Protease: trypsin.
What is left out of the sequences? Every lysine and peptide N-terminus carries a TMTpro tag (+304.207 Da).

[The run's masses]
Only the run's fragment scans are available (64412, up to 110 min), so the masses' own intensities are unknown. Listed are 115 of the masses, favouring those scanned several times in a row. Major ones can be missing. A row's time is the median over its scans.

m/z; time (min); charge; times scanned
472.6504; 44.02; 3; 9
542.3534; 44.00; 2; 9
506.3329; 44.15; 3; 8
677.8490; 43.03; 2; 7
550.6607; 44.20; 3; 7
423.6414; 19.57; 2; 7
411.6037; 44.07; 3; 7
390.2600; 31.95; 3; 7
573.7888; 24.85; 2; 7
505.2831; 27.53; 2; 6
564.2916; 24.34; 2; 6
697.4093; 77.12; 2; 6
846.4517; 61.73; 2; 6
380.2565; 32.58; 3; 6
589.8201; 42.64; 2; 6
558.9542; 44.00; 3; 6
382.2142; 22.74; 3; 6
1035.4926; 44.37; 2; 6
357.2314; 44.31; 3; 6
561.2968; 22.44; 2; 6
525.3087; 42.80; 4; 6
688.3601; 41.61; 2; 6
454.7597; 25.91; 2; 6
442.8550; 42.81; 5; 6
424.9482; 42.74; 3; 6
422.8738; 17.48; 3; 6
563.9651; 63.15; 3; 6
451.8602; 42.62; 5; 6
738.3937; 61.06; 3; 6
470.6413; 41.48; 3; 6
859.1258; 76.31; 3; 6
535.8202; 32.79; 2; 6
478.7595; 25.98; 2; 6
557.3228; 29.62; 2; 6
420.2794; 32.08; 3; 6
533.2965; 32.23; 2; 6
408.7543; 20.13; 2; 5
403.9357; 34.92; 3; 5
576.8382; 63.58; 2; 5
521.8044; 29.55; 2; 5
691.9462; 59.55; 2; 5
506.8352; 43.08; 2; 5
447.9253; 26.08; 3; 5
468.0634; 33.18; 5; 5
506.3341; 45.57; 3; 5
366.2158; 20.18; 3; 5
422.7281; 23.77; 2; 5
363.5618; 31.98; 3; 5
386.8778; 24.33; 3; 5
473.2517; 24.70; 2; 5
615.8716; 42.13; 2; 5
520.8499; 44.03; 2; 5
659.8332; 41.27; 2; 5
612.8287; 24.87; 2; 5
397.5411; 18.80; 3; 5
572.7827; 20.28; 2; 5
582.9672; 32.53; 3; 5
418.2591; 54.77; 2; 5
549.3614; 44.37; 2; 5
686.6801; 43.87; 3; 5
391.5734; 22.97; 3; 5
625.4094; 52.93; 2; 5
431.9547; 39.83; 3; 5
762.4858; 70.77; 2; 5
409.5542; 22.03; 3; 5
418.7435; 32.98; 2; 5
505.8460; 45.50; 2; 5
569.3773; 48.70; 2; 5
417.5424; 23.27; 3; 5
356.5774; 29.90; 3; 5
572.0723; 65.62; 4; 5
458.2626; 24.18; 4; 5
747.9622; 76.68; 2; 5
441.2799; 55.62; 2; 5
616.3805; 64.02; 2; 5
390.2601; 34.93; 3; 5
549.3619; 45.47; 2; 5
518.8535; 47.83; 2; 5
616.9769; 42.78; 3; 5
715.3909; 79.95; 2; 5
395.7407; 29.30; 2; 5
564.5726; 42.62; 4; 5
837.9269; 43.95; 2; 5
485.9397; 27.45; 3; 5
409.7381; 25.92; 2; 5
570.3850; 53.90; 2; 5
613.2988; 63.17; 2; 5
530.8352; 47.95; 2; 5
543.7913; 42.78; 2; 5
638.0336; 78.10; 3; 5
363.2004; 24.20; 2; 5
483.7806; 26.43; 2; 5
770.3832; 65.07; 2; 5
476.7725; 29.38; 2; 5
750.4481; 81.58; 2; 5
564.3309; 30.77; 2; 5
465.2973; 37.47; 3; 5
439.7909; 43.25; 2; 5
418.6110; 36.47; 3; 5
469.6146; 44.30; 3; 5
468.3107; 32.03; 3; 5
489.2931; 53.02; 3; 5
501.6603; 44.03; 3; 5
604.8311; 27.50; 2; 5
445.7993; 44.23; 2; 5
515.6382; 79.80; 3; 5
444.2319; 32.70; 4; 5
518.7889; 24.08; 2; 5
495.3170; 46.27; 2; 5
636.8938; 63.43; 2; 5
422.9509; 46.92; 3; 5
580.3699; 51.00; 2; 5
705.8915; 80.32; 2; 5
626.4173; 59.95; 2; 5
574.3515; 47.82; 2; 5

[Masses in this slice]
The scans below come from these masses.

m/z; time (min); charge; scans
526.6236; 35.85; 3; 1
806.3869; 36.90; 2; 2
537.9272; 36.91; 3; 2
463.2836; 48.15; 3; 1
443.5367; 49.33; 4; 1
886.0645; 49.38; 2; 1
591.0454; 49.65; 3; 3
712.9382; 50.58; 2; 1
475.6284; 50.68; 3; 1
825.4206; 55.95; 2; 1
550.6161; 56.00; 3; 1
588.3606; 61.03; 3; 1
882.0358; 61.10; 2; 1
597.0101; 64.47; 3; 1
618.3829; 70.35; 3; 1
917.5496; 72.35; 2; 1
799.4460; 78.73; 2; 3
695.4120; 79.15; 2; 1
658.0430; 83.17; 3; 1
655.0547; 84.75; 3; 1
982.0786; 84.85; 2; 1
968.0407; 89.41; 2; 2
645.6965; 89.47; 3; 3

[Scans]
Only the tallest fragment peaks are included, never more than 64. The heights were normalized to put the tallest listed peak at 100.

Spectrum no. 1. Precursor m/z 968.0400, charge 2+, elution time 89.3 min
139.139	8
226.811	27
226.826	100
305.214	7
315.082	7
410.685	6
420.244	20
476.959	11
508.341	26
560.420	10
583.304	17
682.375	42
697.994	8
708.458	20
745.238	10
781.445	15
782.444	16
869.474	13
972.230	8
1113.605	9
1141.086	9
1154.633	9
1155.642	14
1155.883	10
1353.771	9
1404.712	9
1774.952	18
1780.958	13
Likeliest peptide: DYVVSMLDSLGK
Reliability: very strong, 99%
Annotation:
- 508.341: y2
- 708.458: y4
- 1154.633: y8
- 420.244: b1
- 583.304: b2
- 682.375: b3
- 781.445: b4
- 305.214: tag ion

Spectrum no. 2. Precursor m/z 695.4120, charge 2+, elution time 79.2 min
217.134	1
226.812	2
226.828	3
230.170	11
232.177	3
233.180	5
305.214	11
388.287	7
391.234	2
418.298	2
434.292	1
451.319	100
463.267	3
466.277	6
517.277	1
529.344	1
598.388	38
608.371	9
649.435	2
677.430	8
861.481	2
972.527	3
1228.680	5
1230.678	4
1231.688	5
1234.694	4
Likeliest peptide: IWQEVALAR
Reliability: strong, 90%
Annotation:
- 529.344: y5
- 972.527: y8
- 418.298: b1
- 861.481: b4
- 305.214: tag ion

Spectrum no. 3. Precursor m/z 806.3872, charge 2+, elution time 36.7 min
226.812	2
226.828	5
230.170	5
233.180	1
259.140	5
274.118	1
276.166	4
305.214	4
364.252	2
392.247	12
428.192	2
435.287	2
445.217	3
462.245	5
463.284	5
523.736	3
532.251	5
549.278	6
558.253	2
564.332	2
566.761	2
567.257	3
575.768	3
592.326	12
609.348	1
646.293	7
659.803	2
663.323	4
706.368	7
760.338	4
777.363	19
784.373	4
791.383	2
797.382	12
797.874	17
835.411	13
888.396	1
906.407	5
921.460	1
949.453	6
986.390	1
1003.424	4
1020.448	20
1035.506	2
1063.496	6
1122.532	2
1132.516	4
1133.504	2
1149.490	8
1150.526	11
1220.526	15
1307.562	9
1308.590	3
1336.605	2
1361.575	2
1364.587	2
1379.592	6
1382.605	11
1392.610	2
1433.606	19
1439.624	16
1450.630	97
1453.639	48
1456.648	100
Likeliest peptide: SAENENNSWTR
Reliability: very strong, 99%
Annotation:
- 276.166: y2
- 462.245: y3
- 549.278: y4
- 663.323: y5
- 777.363: y6
- 906.407: y7
- 1020.448: y8
- 1149.490: y9
- 1220.526: y10
- 392.247: b1
- 463.284: b2
- 592.326: b3
- 706.368: b4
- 835.411: b5
- 949.453: b6
- 1063.496: b7
- 1150.526: b8
- 1336.605: b9
- 259.140: y2-NH3
- 445.217: y3-NH3
- 532.251: y4-NH3
- 646.293: y5-NH3
- 760.338: y6-NH3
- 888.396: y7-H2O
- 1003.424: y8-NH3
- 1132.516: b8-H2O
- 1133.504: b8-NH3
- 364.252: a1
- 435.287: a2
- 564.332: a3
- 921.460: a6
- 1035.506: a7
- 1122.532: a8
- 797.382: prec-H2O 2+
- 797.874: prec-NH3 2+
- 305.214: tag ion

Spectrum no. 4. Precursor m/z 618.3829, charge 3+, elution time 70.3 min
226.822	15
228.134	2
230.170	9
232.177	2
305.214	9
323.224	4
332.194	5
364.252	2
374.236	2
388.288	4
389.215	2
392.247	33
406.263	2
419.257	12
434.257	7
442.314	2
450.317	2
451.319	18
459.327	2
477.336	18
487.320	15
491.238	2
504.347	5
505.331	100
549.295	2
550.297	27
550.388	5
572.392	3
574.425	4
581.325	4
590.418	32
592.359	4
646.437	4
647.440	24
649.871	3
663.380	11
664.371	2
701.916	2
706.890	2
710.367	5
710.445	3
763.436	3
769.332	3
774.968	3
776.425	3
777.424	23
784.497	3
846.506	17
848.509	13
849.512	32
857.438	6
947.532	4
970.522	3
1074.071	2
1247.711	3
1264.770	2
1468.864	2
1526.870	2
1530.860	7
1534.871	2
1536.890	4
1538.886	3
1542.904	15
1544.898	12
Likeliest peptide: EFEFIKK
Reliability: strong, 90%
Annotation:
- 451.319: y1
- 442.314: y2 2+
- 572.392: y4 2+
- 710.445: y6 2+
- 434.257: b1
- 581.325: b2
- 710.367: b3
- 857.438: b4
- 970.522: b5
- 701.916: b6 2+
- 406.263: a1
- 305.214: tag ion

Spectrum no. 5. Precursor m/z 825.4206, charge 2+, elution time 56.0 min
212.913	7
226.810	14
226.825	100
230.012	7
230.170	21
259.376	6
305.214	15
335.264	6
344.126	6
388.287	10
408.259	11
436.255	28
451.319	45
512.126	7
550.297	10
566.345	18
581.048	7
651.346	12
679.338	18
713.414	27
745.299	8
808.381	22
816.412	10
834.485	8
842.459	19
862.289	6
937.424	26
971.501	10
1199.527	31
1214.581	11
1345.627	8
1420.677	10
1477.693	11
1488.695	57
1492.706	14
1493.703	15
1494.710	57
Likeliest peptide: MNEEEFDK
Reliability: very strong, 99%
Annotation:
- 451.319: y1
- 566.345: y2
- 713.414: y3
- 842.459: y4
- 971.501: y5
- 1214.581: y7
- 436.255: b1
- 550.297: b2
- 679.338: b3
- 808.381: b4
- 937.424: b5
- 1199.527: b7
- 408.259: a1
- 651.346: a3
- 816.412: prec-H2O 2+
- 305.214: tag ion

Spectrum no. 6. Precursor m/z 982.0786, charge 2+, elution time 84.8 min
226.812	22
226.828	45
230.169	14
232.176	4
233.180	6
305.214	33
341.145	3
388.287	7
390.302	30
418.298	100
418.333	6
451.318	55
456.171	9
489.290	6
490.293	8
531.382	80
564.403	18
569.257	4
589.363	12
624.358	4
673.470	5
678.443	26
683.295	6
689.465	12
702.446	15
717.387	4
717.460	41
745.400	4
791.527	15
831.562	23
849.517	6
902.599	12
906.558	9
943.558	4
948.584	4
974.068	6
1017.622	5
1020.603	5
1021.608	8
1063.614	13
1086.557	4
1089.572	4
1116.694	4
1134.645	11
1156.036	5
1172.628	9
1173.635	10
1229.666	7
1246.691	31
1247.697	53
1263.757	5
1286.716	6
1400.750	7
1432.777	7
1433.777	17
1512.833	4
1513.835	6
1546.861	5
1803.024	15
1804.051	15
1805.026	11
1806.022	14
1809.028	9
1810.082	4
Likeliest peptide: IIWPENDINLK
Reliability: very strong, 99%
Annotation:
- 451.318: y1
- 564.403: y2
- 678.443: y3
- 791.527: y4
- 906.558: y5
- 1020.603: y6
- 1246.691: y8
- 1432.777: y9
- 418.298: b1
- 531.382: b2
- 717.460: b3
- 943.558: b5
- 1172.628: b7
- 1512.833: b10
- 1229.666: y8-NH3
- 390.302: a1
- 689.465: a3
- 341.145: int. PEN
- 456.171: int. PEND
- 569.257: int. PENDI
- 683.295: int. PENDIN
- 305.214: tag ion
- 1173.635: b7 M+1
- 1513.835: b10 M+1

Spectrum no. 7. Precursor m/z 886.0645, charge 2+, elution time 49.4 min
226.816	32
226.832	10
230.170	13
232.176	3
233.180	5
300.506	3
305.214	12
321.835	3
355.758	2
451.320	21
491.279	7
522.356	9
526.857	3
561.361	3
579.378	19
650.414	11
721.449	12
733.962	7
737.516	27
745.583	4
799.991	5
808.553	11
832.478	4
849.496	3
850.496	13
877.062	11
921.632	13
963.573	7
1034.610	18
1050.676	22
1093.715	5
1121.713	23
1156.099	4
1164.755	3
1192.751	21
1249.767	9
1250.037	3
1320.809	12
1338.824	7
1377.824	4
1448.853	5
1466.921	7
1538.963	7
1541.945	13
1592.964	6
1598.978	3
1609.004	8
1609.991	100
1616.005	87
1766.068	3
Likeliest peptide: KALEAAGAK
Reliability: very strong, 99%
Annotation:
- 451.320: y1
- 522.356: y2
- 579.378: y3
- 650.414: y4
- 721.449: y5
- 850.496: y6
- 963.573: y7
- 1034.610: y8
- 737.516: b1
- 808.553: b2
- 921.632: b3
- 1050.676: b4
- 1121.713: b5
- 561.361: b5 2+
- 1192.751: b6
- 1249.767: b7
- 1320.809: b8
- 832.478: y6-H2O
- 1093.715: a5
- 1164.755: a6
- 877.062: prec-H2O 2+
- 305.214: tag ion

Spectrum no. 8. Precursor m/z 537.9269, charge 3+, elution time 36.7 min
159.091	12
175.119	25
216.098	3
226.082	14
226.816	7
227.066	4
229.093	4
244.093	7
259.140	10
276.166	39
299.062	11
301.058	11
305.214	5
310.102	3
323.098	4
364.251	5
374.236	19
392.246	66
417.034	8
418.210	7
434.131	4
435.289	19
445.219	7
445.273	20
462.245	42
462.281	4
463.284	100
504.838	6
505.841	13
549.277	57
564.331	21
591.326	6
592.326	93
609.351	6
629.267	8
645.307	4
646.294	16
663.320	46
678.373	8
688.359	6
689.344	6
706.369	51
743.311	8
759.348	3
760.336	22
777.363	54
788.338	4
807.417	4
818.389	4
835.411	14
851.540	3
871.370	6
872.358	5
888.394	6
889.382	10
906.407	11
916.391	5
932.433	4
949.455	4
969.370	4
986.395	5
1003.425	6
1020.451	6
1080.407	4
The same neutral mass as scan 3, in a different charge state and at about the same time. Shared peaks include that scan's b6, y2, y3, y4, y5, y6, y7 and y8.
Likeliest peptide: SAENENNSWTR
Reliability: very strong, 99%
Annotation:
- 175.119: y1
- 276.166: y2
- 462.245: y3
- 549.277: y4
- 663.320: y5
- 777.363: y6
- 906.407: y7
- 1020.451: y8
- 392.246: b1
- 463.284: b2
- 592.326: b3
- 706.369: b4
- 835.411: b5
- 949.455: b6
- 259.140: y2-NH3
- 445.219: y3-NH3
- 645.307: y5-H2O
- 646.294: y5-NH3
- 759.348: y6-H2O
- 760.336: y6-NH3
- 888.394: y7-H2O
- 889.382: y7-NH3
- 1003.425: y8-NH3
- 445.273: b2-H2O
- 688.359: b4-H2O
- 689.344: b4-NH3
- 818.389: b5-NH3
- 932.433: b6-NH3
- 364.251: a1
- 435.289: a2
- 564.331: a3
- 678.373: a4
- 807.417: a5
- 216.098: int. EN-CO
- 226.082: int. EN-H2O
- 229.093: int. NN
- 244.093: int. EN
- 159.091: imm. W
- 305.214: tag ion

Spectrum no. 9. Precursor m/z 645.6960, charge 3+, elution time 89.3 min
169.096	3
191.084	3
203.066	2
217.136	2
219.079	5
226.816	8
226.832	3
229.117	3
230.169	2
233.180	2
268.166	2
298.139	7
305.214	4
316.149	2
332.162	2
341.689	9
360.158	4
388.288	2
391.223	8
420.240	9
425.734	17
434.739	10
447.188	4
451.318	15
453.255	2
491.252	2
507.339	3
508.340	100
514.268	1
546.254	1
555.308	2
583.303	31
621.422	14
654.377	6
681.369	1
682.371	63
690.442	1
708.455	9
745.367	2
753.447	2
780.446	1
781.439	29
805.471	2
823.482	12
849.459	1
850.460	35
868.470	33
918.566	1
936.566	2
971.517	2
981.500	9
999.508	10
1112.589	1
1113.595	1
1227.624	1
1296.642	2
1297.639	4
The same neutral mass as scan 1, at another charge and at about the same time. Recurring here: that scan's b1, b2, b3, b4, y2 and y4.
Likeliest peptide: DYVVSMLDSLGK
Reliability: very strong, 99%
Annotation:
- 451.318: y1
- 508.340: y2
- 621.422: y3
- 708.455: y4
- 823.482: y5
- 936.566: y6
- 420.240: b1
- 583.303: b2
- 682.371: b3
- 781.439: b4
- 868.470: b5
- 999.508: b6
- 1112.589: b7
- 1227.624: b8
- 690.442: y4-H2O
- 805.471: y5-H2O
- 850.460: b5-H2O
- 981.500: b6-H2O
- 1296.642: b9-H2O
- 555.308: a2
- 654.377: a3
- 753.447: a4
- 971.517: a6
- 191.084: int. SM-CO
- 203.066: int. DS
- 219.079: int. SM
- 229.117: int. LD
- 298.139: int. LDS-H2O
- 316.149: int. LDS
- 332.162: int. SML
- 360.158: int. MLD
- 447.188: int. SMLD
- 305.214: tag ion
- 1113.595: b7 M+1

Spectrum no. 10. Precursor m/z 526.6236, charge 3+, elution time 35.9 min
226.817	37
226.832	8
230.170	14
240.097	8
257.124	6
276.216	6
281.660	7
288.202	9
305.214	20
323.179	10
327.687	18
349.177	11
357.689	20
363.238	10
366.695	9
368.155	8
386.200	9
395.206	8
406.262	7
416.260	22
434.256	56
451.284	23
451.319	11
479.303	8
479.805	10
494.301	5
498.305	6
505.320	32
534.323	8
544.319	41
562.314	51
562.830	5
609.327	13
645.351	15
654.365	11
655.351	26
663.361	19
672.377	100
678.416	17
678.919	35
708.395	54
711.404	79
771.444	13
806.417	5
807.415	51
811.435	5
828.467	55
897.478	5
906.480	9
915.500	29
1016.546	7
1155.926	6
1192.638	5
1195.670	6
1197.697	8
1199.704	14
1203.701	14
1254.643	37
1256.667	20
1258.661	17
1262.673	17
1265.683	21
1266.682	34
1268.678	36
Likeliest peptide: EQTSGVQQQIR
Reliability: very strong, 99%
Annotation:
- 288.202: y2
- 416.260: y3
- 544.319: y4
- 672.377: y5
- 771.444: y6
- 828.467: y7
- 915.500: y8
- 1016.546: y9
- 434.256: b1
- 562.314: b2
- 663.361: b3
- 807.415: b5
- 906.480: b6
- 655.351: y5-NH3
- 811.435: y7-NH3
- 645.351: b3-H2O
- 406.262: a1
- 534.323: a2
- 257.124: int. QQ
- 305.214: tag ion

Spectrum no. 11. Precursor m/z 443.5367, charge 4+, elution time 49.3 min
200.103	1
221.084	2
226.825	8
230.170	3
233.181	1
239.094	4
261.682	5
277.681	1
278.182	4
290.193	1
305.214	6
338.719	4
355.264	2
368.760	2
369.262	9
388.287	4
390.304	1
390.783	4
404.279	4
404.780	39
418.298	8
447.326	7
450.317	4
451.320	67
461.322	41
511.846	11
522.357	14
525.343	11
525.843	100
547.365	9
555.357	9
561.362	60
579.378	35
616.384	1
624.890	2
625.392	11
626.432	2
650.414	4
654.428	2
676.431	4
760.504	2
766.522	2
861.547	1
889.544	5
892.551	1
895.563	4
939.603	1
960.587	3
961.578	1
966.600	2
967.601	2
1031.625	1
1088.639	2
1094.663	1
The same neutral mass as scan 7, at another charge and at about the same time. Recurring here: that scan's b5 2+, y1, y2, y3 and y4.
Likeliest peptide: KALEAAGAK
Reliability: very strong, 99%
Annotation:
- 451.320: y1
- 522.357: y2
- 261.682: y2 2+
- 579.378: y3
- 290.193: y3 2+
- 650.414: y4
- 369.262: b1 2+
- 404.780: b2 2+
- 461.322: b3 2+
- 525.843: b4 2+
- 561.362: b5 2+
- 625.392: b7 2+
- 616.384: b7-H2O 2+
- 200.103: int. AAG
- 305.214: tag ion

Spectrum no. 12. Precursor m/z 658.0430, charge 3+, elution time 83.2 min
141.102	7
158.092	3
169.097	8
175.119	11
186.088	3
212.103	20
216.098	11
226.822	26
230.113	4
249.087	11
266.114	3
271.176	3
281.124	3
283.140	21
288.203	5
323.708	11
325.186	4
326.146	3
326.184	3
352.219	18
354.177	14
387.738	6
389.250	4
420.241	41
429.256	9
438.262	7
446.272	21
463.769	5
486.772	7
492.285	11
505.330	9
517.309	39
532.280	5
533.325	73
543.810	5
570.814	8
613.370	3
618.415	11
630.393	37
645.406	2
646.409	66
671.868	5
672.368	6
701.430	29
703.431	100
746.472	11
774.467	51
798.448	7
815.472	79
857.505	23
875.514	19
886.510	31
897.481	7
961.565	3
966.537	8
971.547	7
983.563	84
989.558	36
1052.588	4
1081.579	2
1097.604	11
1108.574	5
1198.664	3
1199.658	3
Likeliest peptide: DLLGATNPANALAGTLR
Reliability: very strong, 99%
Annotation:
- 175.119: y1
- 288.203: y2
- 389.250: y3
- 446.272: y4
- 517.309: y5
- 630.393: y6
- 701.430: y7
- 815.472: y8
- 886.510: y9
- 983.563: y10
- 492.285: y10 2+
- 1097.604: y11
- 420.241: b1
- 533.325: b2
- 646.409: b3
- 703.431: b4
- 774.467: b5
- 875.514: b6
- 989.558: b7
- 158.092: y1-NH3
- 271.176: y2-NH3
- 613.370: y6-NH3
- 798.448: y8-NH3
- 966.537: y10-NH3
- 857.505: b6-H2O
- 971.547: b7-H2O
- 505.330: a2
- 618.415: a3
- 746.472: a5
- 961.565: a7
- 141.102: int. PA-CO
- 169.097: int. PA
- 186.088: int. AN
- 212.103: int. NP
- 216.098: int. TN
- 230.113: int. GAT
- 283.140: int. NPA
- 354.177: int. PANA

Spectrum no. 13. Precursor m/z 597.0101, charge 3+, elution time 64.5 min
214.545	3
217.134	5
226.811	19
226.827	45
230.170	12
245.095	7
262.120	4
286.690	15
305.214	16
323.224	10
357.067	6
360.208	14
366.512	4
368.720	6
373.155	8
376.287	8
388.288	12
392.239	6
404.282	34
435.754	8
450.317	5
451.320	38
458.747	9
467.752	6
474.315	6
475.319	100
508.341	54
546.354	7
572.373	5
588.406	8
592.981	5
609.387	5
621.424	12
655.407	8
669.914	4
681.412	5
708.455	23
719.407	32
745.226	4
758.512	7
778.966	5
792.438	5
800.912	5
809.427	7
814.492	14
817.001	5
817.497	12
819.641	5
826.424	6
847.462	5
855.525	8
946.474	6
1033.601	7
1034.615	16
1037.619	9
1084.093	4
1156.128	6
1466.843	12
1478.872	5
Likeliest peptide: VAPM[Oxidation]QSFSLGK
Reliability: very strong, 99%
Annotation:
- 451.320: y1
- 508.341: y2
- 621.424: y3
- 708.455: y4
- 855.525: y5
- 404.282: b1
- 475.319: b2
- 572.373: b3
- 719.407: b4
- 847.462: b5
- 655.407: b4-CH4SO
- 376.287: a1
- 245.095: int. PM[Oxidation]
- 373.155: int. PM[Oxidation]Q
- 305.214: tag ion

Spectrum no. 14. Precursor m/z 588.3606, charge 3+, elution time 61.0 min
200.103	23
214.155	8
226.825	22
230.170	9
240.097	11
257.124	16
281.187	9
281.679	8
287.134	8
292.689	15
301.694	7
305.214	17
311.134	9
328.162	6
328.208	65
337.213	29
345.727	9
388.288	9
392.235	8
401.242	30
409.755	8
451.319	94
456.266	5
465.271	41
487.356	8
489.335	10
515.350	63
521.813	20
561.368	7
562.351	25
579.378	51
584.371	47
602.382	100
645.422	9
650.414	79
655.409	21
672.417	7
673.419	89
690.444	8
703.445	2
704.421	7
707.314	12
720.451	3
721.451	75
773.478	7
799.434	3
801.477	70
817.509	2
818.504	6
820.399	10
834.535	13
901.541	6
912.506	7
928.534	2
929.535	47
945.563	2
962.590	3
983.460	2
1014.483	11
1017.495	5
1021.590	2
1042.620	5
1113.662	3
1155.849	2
Likeliest peptide: PLSAQQLAAQK
Reliability: very strong, 99%
Annotation:
- 451.319: y1
- 579.378: y2
- 650.414: y3
- 721.451: y4
- 834.535: y5
- 962.590: y6
- 515.350: b2
- 602.382: b3
- 673.419: b4
- 801.477: b5
- 929.535: b6
- 1042.620: b7
- 1113.662: b8
- 561.368: y2-H2O
- 562.351: y2-NH3
- 281.679: y2-NH3 2+
- 703.445: y4-H2O
- 704.421: y4-NH3
- 817.509: y5-NH3
- 945.563: y6-NH3
- 584.371: b3-H2O
- 655.409: b4-H2O
- 912.506: b6-NH3
- 487.356: a2
- 645.422: a4
- 773.478: a5
- 901.541: a6
- 200.103: int. AQ
- 257.124: int. QQ
- 287.134: int. SAQ
- 328.162: int. AQQ
- 305.214: tag ion

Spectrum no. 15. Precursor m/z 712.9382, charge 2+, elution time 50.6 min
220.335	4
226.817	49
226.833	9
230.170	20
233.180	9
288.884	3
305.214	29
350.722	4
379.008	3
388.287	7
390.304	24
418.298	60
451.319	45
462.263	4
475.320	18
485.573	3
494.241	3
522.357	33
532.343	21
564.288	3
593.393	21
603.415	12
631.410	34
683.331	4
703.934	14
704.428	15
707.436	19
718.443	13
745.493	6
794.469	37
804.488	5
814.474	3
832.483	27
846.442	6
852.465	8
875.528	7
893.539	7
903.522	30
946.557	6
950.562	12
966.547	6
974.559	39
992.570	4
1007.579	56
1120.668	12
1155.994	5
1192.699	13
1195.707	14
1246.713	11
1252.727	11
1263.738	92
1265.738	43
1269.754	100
Likeliest peptide: LGGVSNAAK
Reliability: very strong, 99%
Annotation:
- 451.319: y1
- 522.357: y2
- 593.393: y3
- 707.436: y4
- 794.469: y5
- 893.539: y6
- 950.562: y7
- 1007.579: y8
- 418.298: b1
- 475.320: b2
- 532.343: b3
- 631.410: b4
- 718.443: b5
- 832.483: b6
- 903.522: b7
- 974.559: b8
- 875.528: y6-H2O
- 814.474: b6-H2O
- 390.304: a1
- 603.415: a4
- 804.488: a6
- 946.557: a8
- 703.934: prec-H2O 2+
- 704.428: prec-NH3 2+
- 305.214: tag ion

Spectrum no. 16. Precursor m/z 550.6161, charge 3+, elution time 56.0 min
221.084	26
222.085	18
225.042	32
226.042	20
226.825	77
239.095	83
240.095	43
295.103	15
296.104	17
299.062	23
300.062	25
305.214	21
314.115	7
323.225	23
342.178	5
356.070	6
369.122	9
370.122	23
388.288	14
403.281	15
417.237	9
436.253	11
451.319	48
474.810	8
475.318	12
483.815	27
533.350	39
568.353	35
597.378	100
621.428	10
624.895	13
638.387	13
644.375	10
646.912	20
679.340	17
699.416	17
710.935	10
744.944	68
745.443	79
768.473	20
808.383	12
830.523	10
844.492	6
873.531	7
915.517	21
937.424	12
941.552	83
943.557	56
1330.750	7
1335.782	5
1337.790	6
The same neutral mass as scan 5, at another charge and at about the same time. Shared peaks include scan 5's b1, b3, b4, b5 and y1.
Likeliest peptide: MNEEEFDK
Reliability: strong, 90%
Annotation:
- 451.319: y1
- 436.253: b1
- 679.340: b3
- 808.383: b4
- 937.424: b5
- 305.214: tag ion

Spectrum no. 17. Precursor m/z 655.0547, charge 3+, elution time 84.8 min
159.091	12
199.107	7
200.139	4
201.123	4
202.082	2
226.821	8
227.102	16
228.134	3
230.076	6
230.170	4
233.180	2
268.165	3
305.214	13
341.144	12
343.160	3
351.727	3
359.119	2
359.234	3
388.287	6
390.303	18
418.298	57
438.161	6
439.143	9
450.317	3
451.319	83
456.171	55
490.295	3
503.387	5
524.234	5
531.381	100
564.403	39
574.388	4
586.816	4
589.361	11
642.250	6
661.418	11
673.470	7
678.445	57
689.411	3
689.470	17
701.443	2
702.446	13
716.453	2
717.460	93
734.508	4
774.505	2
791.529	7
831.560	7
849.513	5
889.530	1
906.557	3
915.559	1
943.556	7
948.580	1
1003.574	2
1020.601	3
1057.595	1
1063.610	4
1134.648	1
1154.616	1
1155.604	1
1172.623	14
The same neutral mass as scan 6, in a different charge state and at about the same time. The peaks in common include scan 6's b5, b7, y1, y2, y3, y4, y5 and y6.
Likeliest peptide: IIWPENDINLK
Reliability: very strong, 99%
Annotation:
- 451.319: y1
- 564.403: y2
- 678.445: y3
- 791.529: y4
- 906.557: y5
- 1020.601: y6
- 418.298: b1
- 531.381: b2
- 717.460: b3
- 943.556: b5
- 1057.595: b6
- 1172.623: b7
- 661.418: y3-NH3
- 774.505: y4-NH3
- 889.530: y5-NH3
- 1003.574: y6-NH3
- 1154.616: b7-H2O
- 1155.604: b7-NH3
- 390.303: a1
- 503.387: a2
- 689.470: a3
- 915.559: a5
- 199.107: int. PE-CO
- 200.139: int. IN-CO
- 202.082: int. ND-CO
- 227.102: int. PE
- 228.134: int. IN
- 230.076: int. ND
- 341.144: int. PEN
- 343.160: int. NDI
- 359.119: int. END
- 456.171: int. PEND
- 159.091: imm. W
- 305.214: tag ion

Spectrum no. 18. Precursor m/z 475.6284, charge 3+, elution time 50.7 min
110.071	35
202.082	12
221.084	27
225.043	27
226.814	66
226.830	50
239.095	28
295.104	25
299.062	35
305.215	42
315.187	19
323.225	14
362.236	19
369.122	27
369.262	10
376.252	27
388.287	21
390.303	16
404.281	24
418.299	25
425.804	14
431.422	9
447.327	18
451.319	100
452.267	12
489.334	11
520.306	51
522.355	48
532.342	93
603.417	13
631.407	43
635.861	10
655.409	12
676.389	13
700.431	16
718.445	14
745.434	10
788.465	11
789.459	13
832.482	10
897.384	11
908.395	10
Same neutral mass as scan 15, at another charge and at about the same time. The peaks in common include scan 15's b1, b3, b4, b5, b6, y1 and y2.
Likeliest peptide: LGGVSNAAK
Reliability: very strong, 99%
Annotation:
- 451.319: y1
- 522.355: y2
- 418.299: b1
- 532.342: b3
- 631.407: b4
- 718.445: b5
- 832.482: b6
- 700.431: b5-H2O
- 390.303: a1
- 447.327: a2
- 603.417: a4
- 305.215: tag ion

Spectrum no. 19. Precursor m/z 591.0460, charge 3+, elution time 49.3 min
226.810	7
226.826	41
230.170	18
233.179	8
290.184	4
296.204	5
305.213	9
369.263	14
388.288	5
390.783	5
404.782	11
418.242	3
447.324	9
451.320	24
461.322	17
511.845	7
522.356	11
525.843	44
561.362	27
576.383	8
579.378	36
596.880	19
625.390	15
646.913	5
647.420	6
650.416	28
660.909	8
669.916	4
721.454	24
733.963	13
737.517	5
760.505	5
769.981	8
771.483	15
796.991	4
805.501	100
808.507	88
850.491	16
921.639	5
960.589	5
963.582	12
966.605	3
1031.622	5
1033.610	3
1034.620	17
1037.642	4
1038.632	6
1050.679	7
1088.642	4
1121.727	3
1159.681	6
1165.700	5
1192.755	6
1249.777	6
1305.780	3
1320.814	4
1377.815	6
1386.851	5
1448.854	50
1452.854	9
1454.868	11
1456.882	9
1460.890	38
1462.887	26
Same neutral mass as scan 11, at another charge and at about the same time. Shared peaks include scan 11's b3 2+, b4 2+, b5 2+, b7 2+, y1, y2, y3 and y4.
Likeliest peptide: KALEAAGAK
Reliability: very strong, 99%
Annotation:
- 451.320: y1
- 522.356: y2
- 579.378: y3
- 650.416: y4
- 721.454: y5
- 850.491: y6
- 963.582: y7
- 1034.620: y8
- 737.517: b1
- 369.263: b1 2+
- 404.782: b2 2+
- 921.639: b3
- 461.322: b3 2+
- 1050.679: b4
- 525.843: b4 2+
- 1121.727: b5
- 561.362: b5 2+
- 1192.755: b6
- 596.880: b6 2+
- 1249.777: b7
- 625.390: b7 2+
- 1320.814: b8
- 660.909: b8 2+
- 305.213: tag ion

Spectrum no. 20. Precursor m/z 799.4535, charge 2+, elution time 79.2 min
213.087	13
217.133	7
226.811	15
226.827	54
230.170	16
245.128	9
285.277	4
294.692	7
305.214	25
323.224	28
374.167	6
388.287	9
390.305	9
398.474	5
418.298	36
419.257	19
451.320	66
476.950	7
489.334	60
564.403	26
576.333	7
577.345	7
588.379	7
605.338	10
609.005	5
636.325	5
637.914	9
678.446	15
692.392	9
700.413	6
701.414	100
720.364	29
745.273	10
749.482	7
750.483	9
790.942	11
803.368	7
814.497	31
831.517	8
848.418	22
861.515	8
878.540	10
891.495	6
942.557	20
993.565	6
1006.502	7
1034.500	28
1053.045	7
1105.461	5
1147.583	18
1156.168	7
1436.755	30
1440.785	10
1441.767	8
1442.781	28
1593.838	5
Likeliest peptide: NWDQWIK
Reliability: very strong, 99%
Annotation:
- 451.320: y1
- 564.403: y2
- 750.483: y3
- 878.540: y4
- 993.565: y5
- 419.257: b1
- 605.338: b2
- 720.364: b3
- 848.418: b4
- 1034.500: b5
- 1147.583: b6
- 861.515: y4-NH3
- 577.345: a2
- 1006.502: a5
- 790.942: prec-NH3 2+
- 305.214: tag ion

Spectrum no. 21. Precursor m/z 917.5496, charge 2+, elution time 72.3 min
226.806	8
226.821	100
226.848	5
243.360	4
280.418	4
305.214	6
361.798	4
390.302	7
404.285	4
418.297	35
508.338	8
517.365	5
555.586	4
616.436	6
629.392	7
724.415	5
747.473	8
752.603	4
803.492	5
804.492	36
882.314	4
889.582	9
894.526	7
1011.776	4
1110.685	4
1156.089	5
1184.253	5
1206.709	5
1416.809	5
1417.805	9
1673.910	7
Likeliest peptide: LPNPTLAVTDGK
Reliability: strong, 90%
Annotation:
- 508.338: y2
- 724.415: y4
- 894.526: y6
- 1416.809: y11
- 418.297: b1
- 629.392: b3
- 1110.685: b8
- 390.302: a1
- 305.214: tag ion

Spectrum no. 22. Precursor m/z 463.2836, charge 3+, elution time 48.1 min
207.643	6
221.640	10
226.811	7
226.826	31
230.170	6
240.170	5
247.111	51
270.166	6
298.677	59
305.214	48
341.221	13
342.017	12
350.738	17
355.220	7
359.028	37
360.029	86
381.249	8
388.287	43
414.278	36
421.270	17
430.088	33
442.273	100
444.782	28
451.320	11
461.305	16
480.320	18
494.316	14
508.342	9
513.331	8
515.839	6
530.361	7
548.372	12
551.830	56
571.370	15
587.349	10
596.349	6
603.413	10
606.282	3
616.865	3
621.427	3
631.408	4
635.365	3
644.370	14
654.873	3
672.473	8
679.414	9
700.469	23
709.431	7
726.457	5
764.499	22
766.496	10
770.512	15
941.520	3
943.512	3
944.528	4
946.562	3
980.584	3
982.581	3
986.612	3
Likeliest peptide: HPGLKPM
Reliability: strong, 85%
Annotation:
- 247.111: y2
- 679.414: y3
- 946.562: y6
- 442.273: b1
- 221.640: b1 2+
- 270.166: b2 2+
- 596.349: b3
- 298.677: b3 2+
- 709.431: b4
- 355.220: b4 2+
- 571.370: b5 2+
- 414.278: a1
- 603.413: int. GLK
- 700.469: int. PGLK
- 305.214: tag ion

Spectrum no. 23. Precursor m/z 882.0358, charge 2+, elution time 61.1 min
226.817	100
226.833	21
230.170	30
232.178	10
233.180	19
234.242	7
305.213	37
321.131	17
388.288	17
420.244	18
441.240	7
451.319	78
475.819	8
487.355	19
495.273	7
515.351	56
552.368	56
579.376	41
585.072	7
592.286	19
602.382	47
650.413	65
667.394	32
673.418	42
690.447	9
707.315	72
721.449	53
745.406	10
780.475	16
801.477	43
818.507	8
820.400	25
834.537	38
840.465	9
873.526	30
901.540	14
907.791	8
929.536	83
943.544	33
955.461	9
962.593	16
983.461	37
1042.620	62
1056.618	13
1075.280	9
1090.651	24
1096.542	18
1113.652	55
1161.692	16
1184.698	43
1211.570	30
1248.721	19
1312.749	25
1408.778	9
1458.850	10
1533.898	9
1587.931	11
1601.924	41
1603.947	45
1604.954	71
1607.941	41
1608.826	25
The same neutral mass as scan 14, at another charge and at about the same time. Shared peaks include that scan's b7, b8, y1, y2, y3, y4, y5 and y6.
Likeliest peptide: PLSAQQLAAQK
Reliability: very strong, 99%
Annotation:
- 451.319: y1
- 579.376: y2
- 650.413: y3
- 721.449: y4
- 834.537: y5
- 962.593: y6
- 1090.651: y7
- 1161.692: y8
- 1248.721: y9
- 515.351: b2
- 602.382: b3
- 673.418: b4
- 801.477: b5
- 929.536: b6
- 1042.620: b7
- 1113.652: b8
- 1184.698: b9
- 1312.749: b10
- 487.355: a2
- 901.540: a6
- 873.526: prec-NH3 2+
- 305.213: tag ion
Probable co-eluting peptide: DGDDIYLDTK [z=2] - y2 552.368, b3 592.286, y3 667.394, b4 707.315, y4 780.475, b5 820.400, y5 943.544, b6 983.461, y6 1056.618, b7 1096.542, b8 1211.570

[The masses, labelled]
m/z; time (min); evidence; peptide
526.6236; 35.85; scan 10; EQTSGVQQQIR
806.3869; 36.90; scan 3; SAENENNSWTR
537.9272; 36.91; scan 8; SAENENNSWTR
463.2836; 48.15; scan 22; HPGLKPM
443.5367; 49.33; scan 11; KALEAAGAK
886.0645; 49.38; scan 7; KALEAAGAK
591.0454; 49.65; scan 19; KALEAAGAK
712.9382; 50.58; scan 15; LGGVSNAAK
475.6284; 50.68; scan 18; LGGVSNAAK
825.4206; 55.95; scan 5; MNEEEFDK
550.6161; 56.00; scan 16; MNEEEFDK
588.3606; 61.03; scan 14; PLSAQQLAAQK
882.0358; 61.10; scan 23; PLSAQQLAAQK
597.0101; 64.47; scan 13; VAPM[Oxidation]QSFSLGK
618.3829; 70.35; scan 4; EFEFIKK
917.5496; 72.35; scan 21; LPNPTLAVTDGK
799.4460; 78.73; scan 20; NWDQWIK
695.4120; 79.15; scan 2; IWQEVALAR
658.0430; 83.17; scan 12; DLLGATNPANALAGTLR
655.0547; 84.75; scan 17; IIWPENDINLK
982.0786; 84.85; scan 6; IIWPENDINLK
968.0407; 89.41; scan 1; DYVVSMLDSLGK
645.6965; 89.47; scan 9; DYVVSMLDSLGK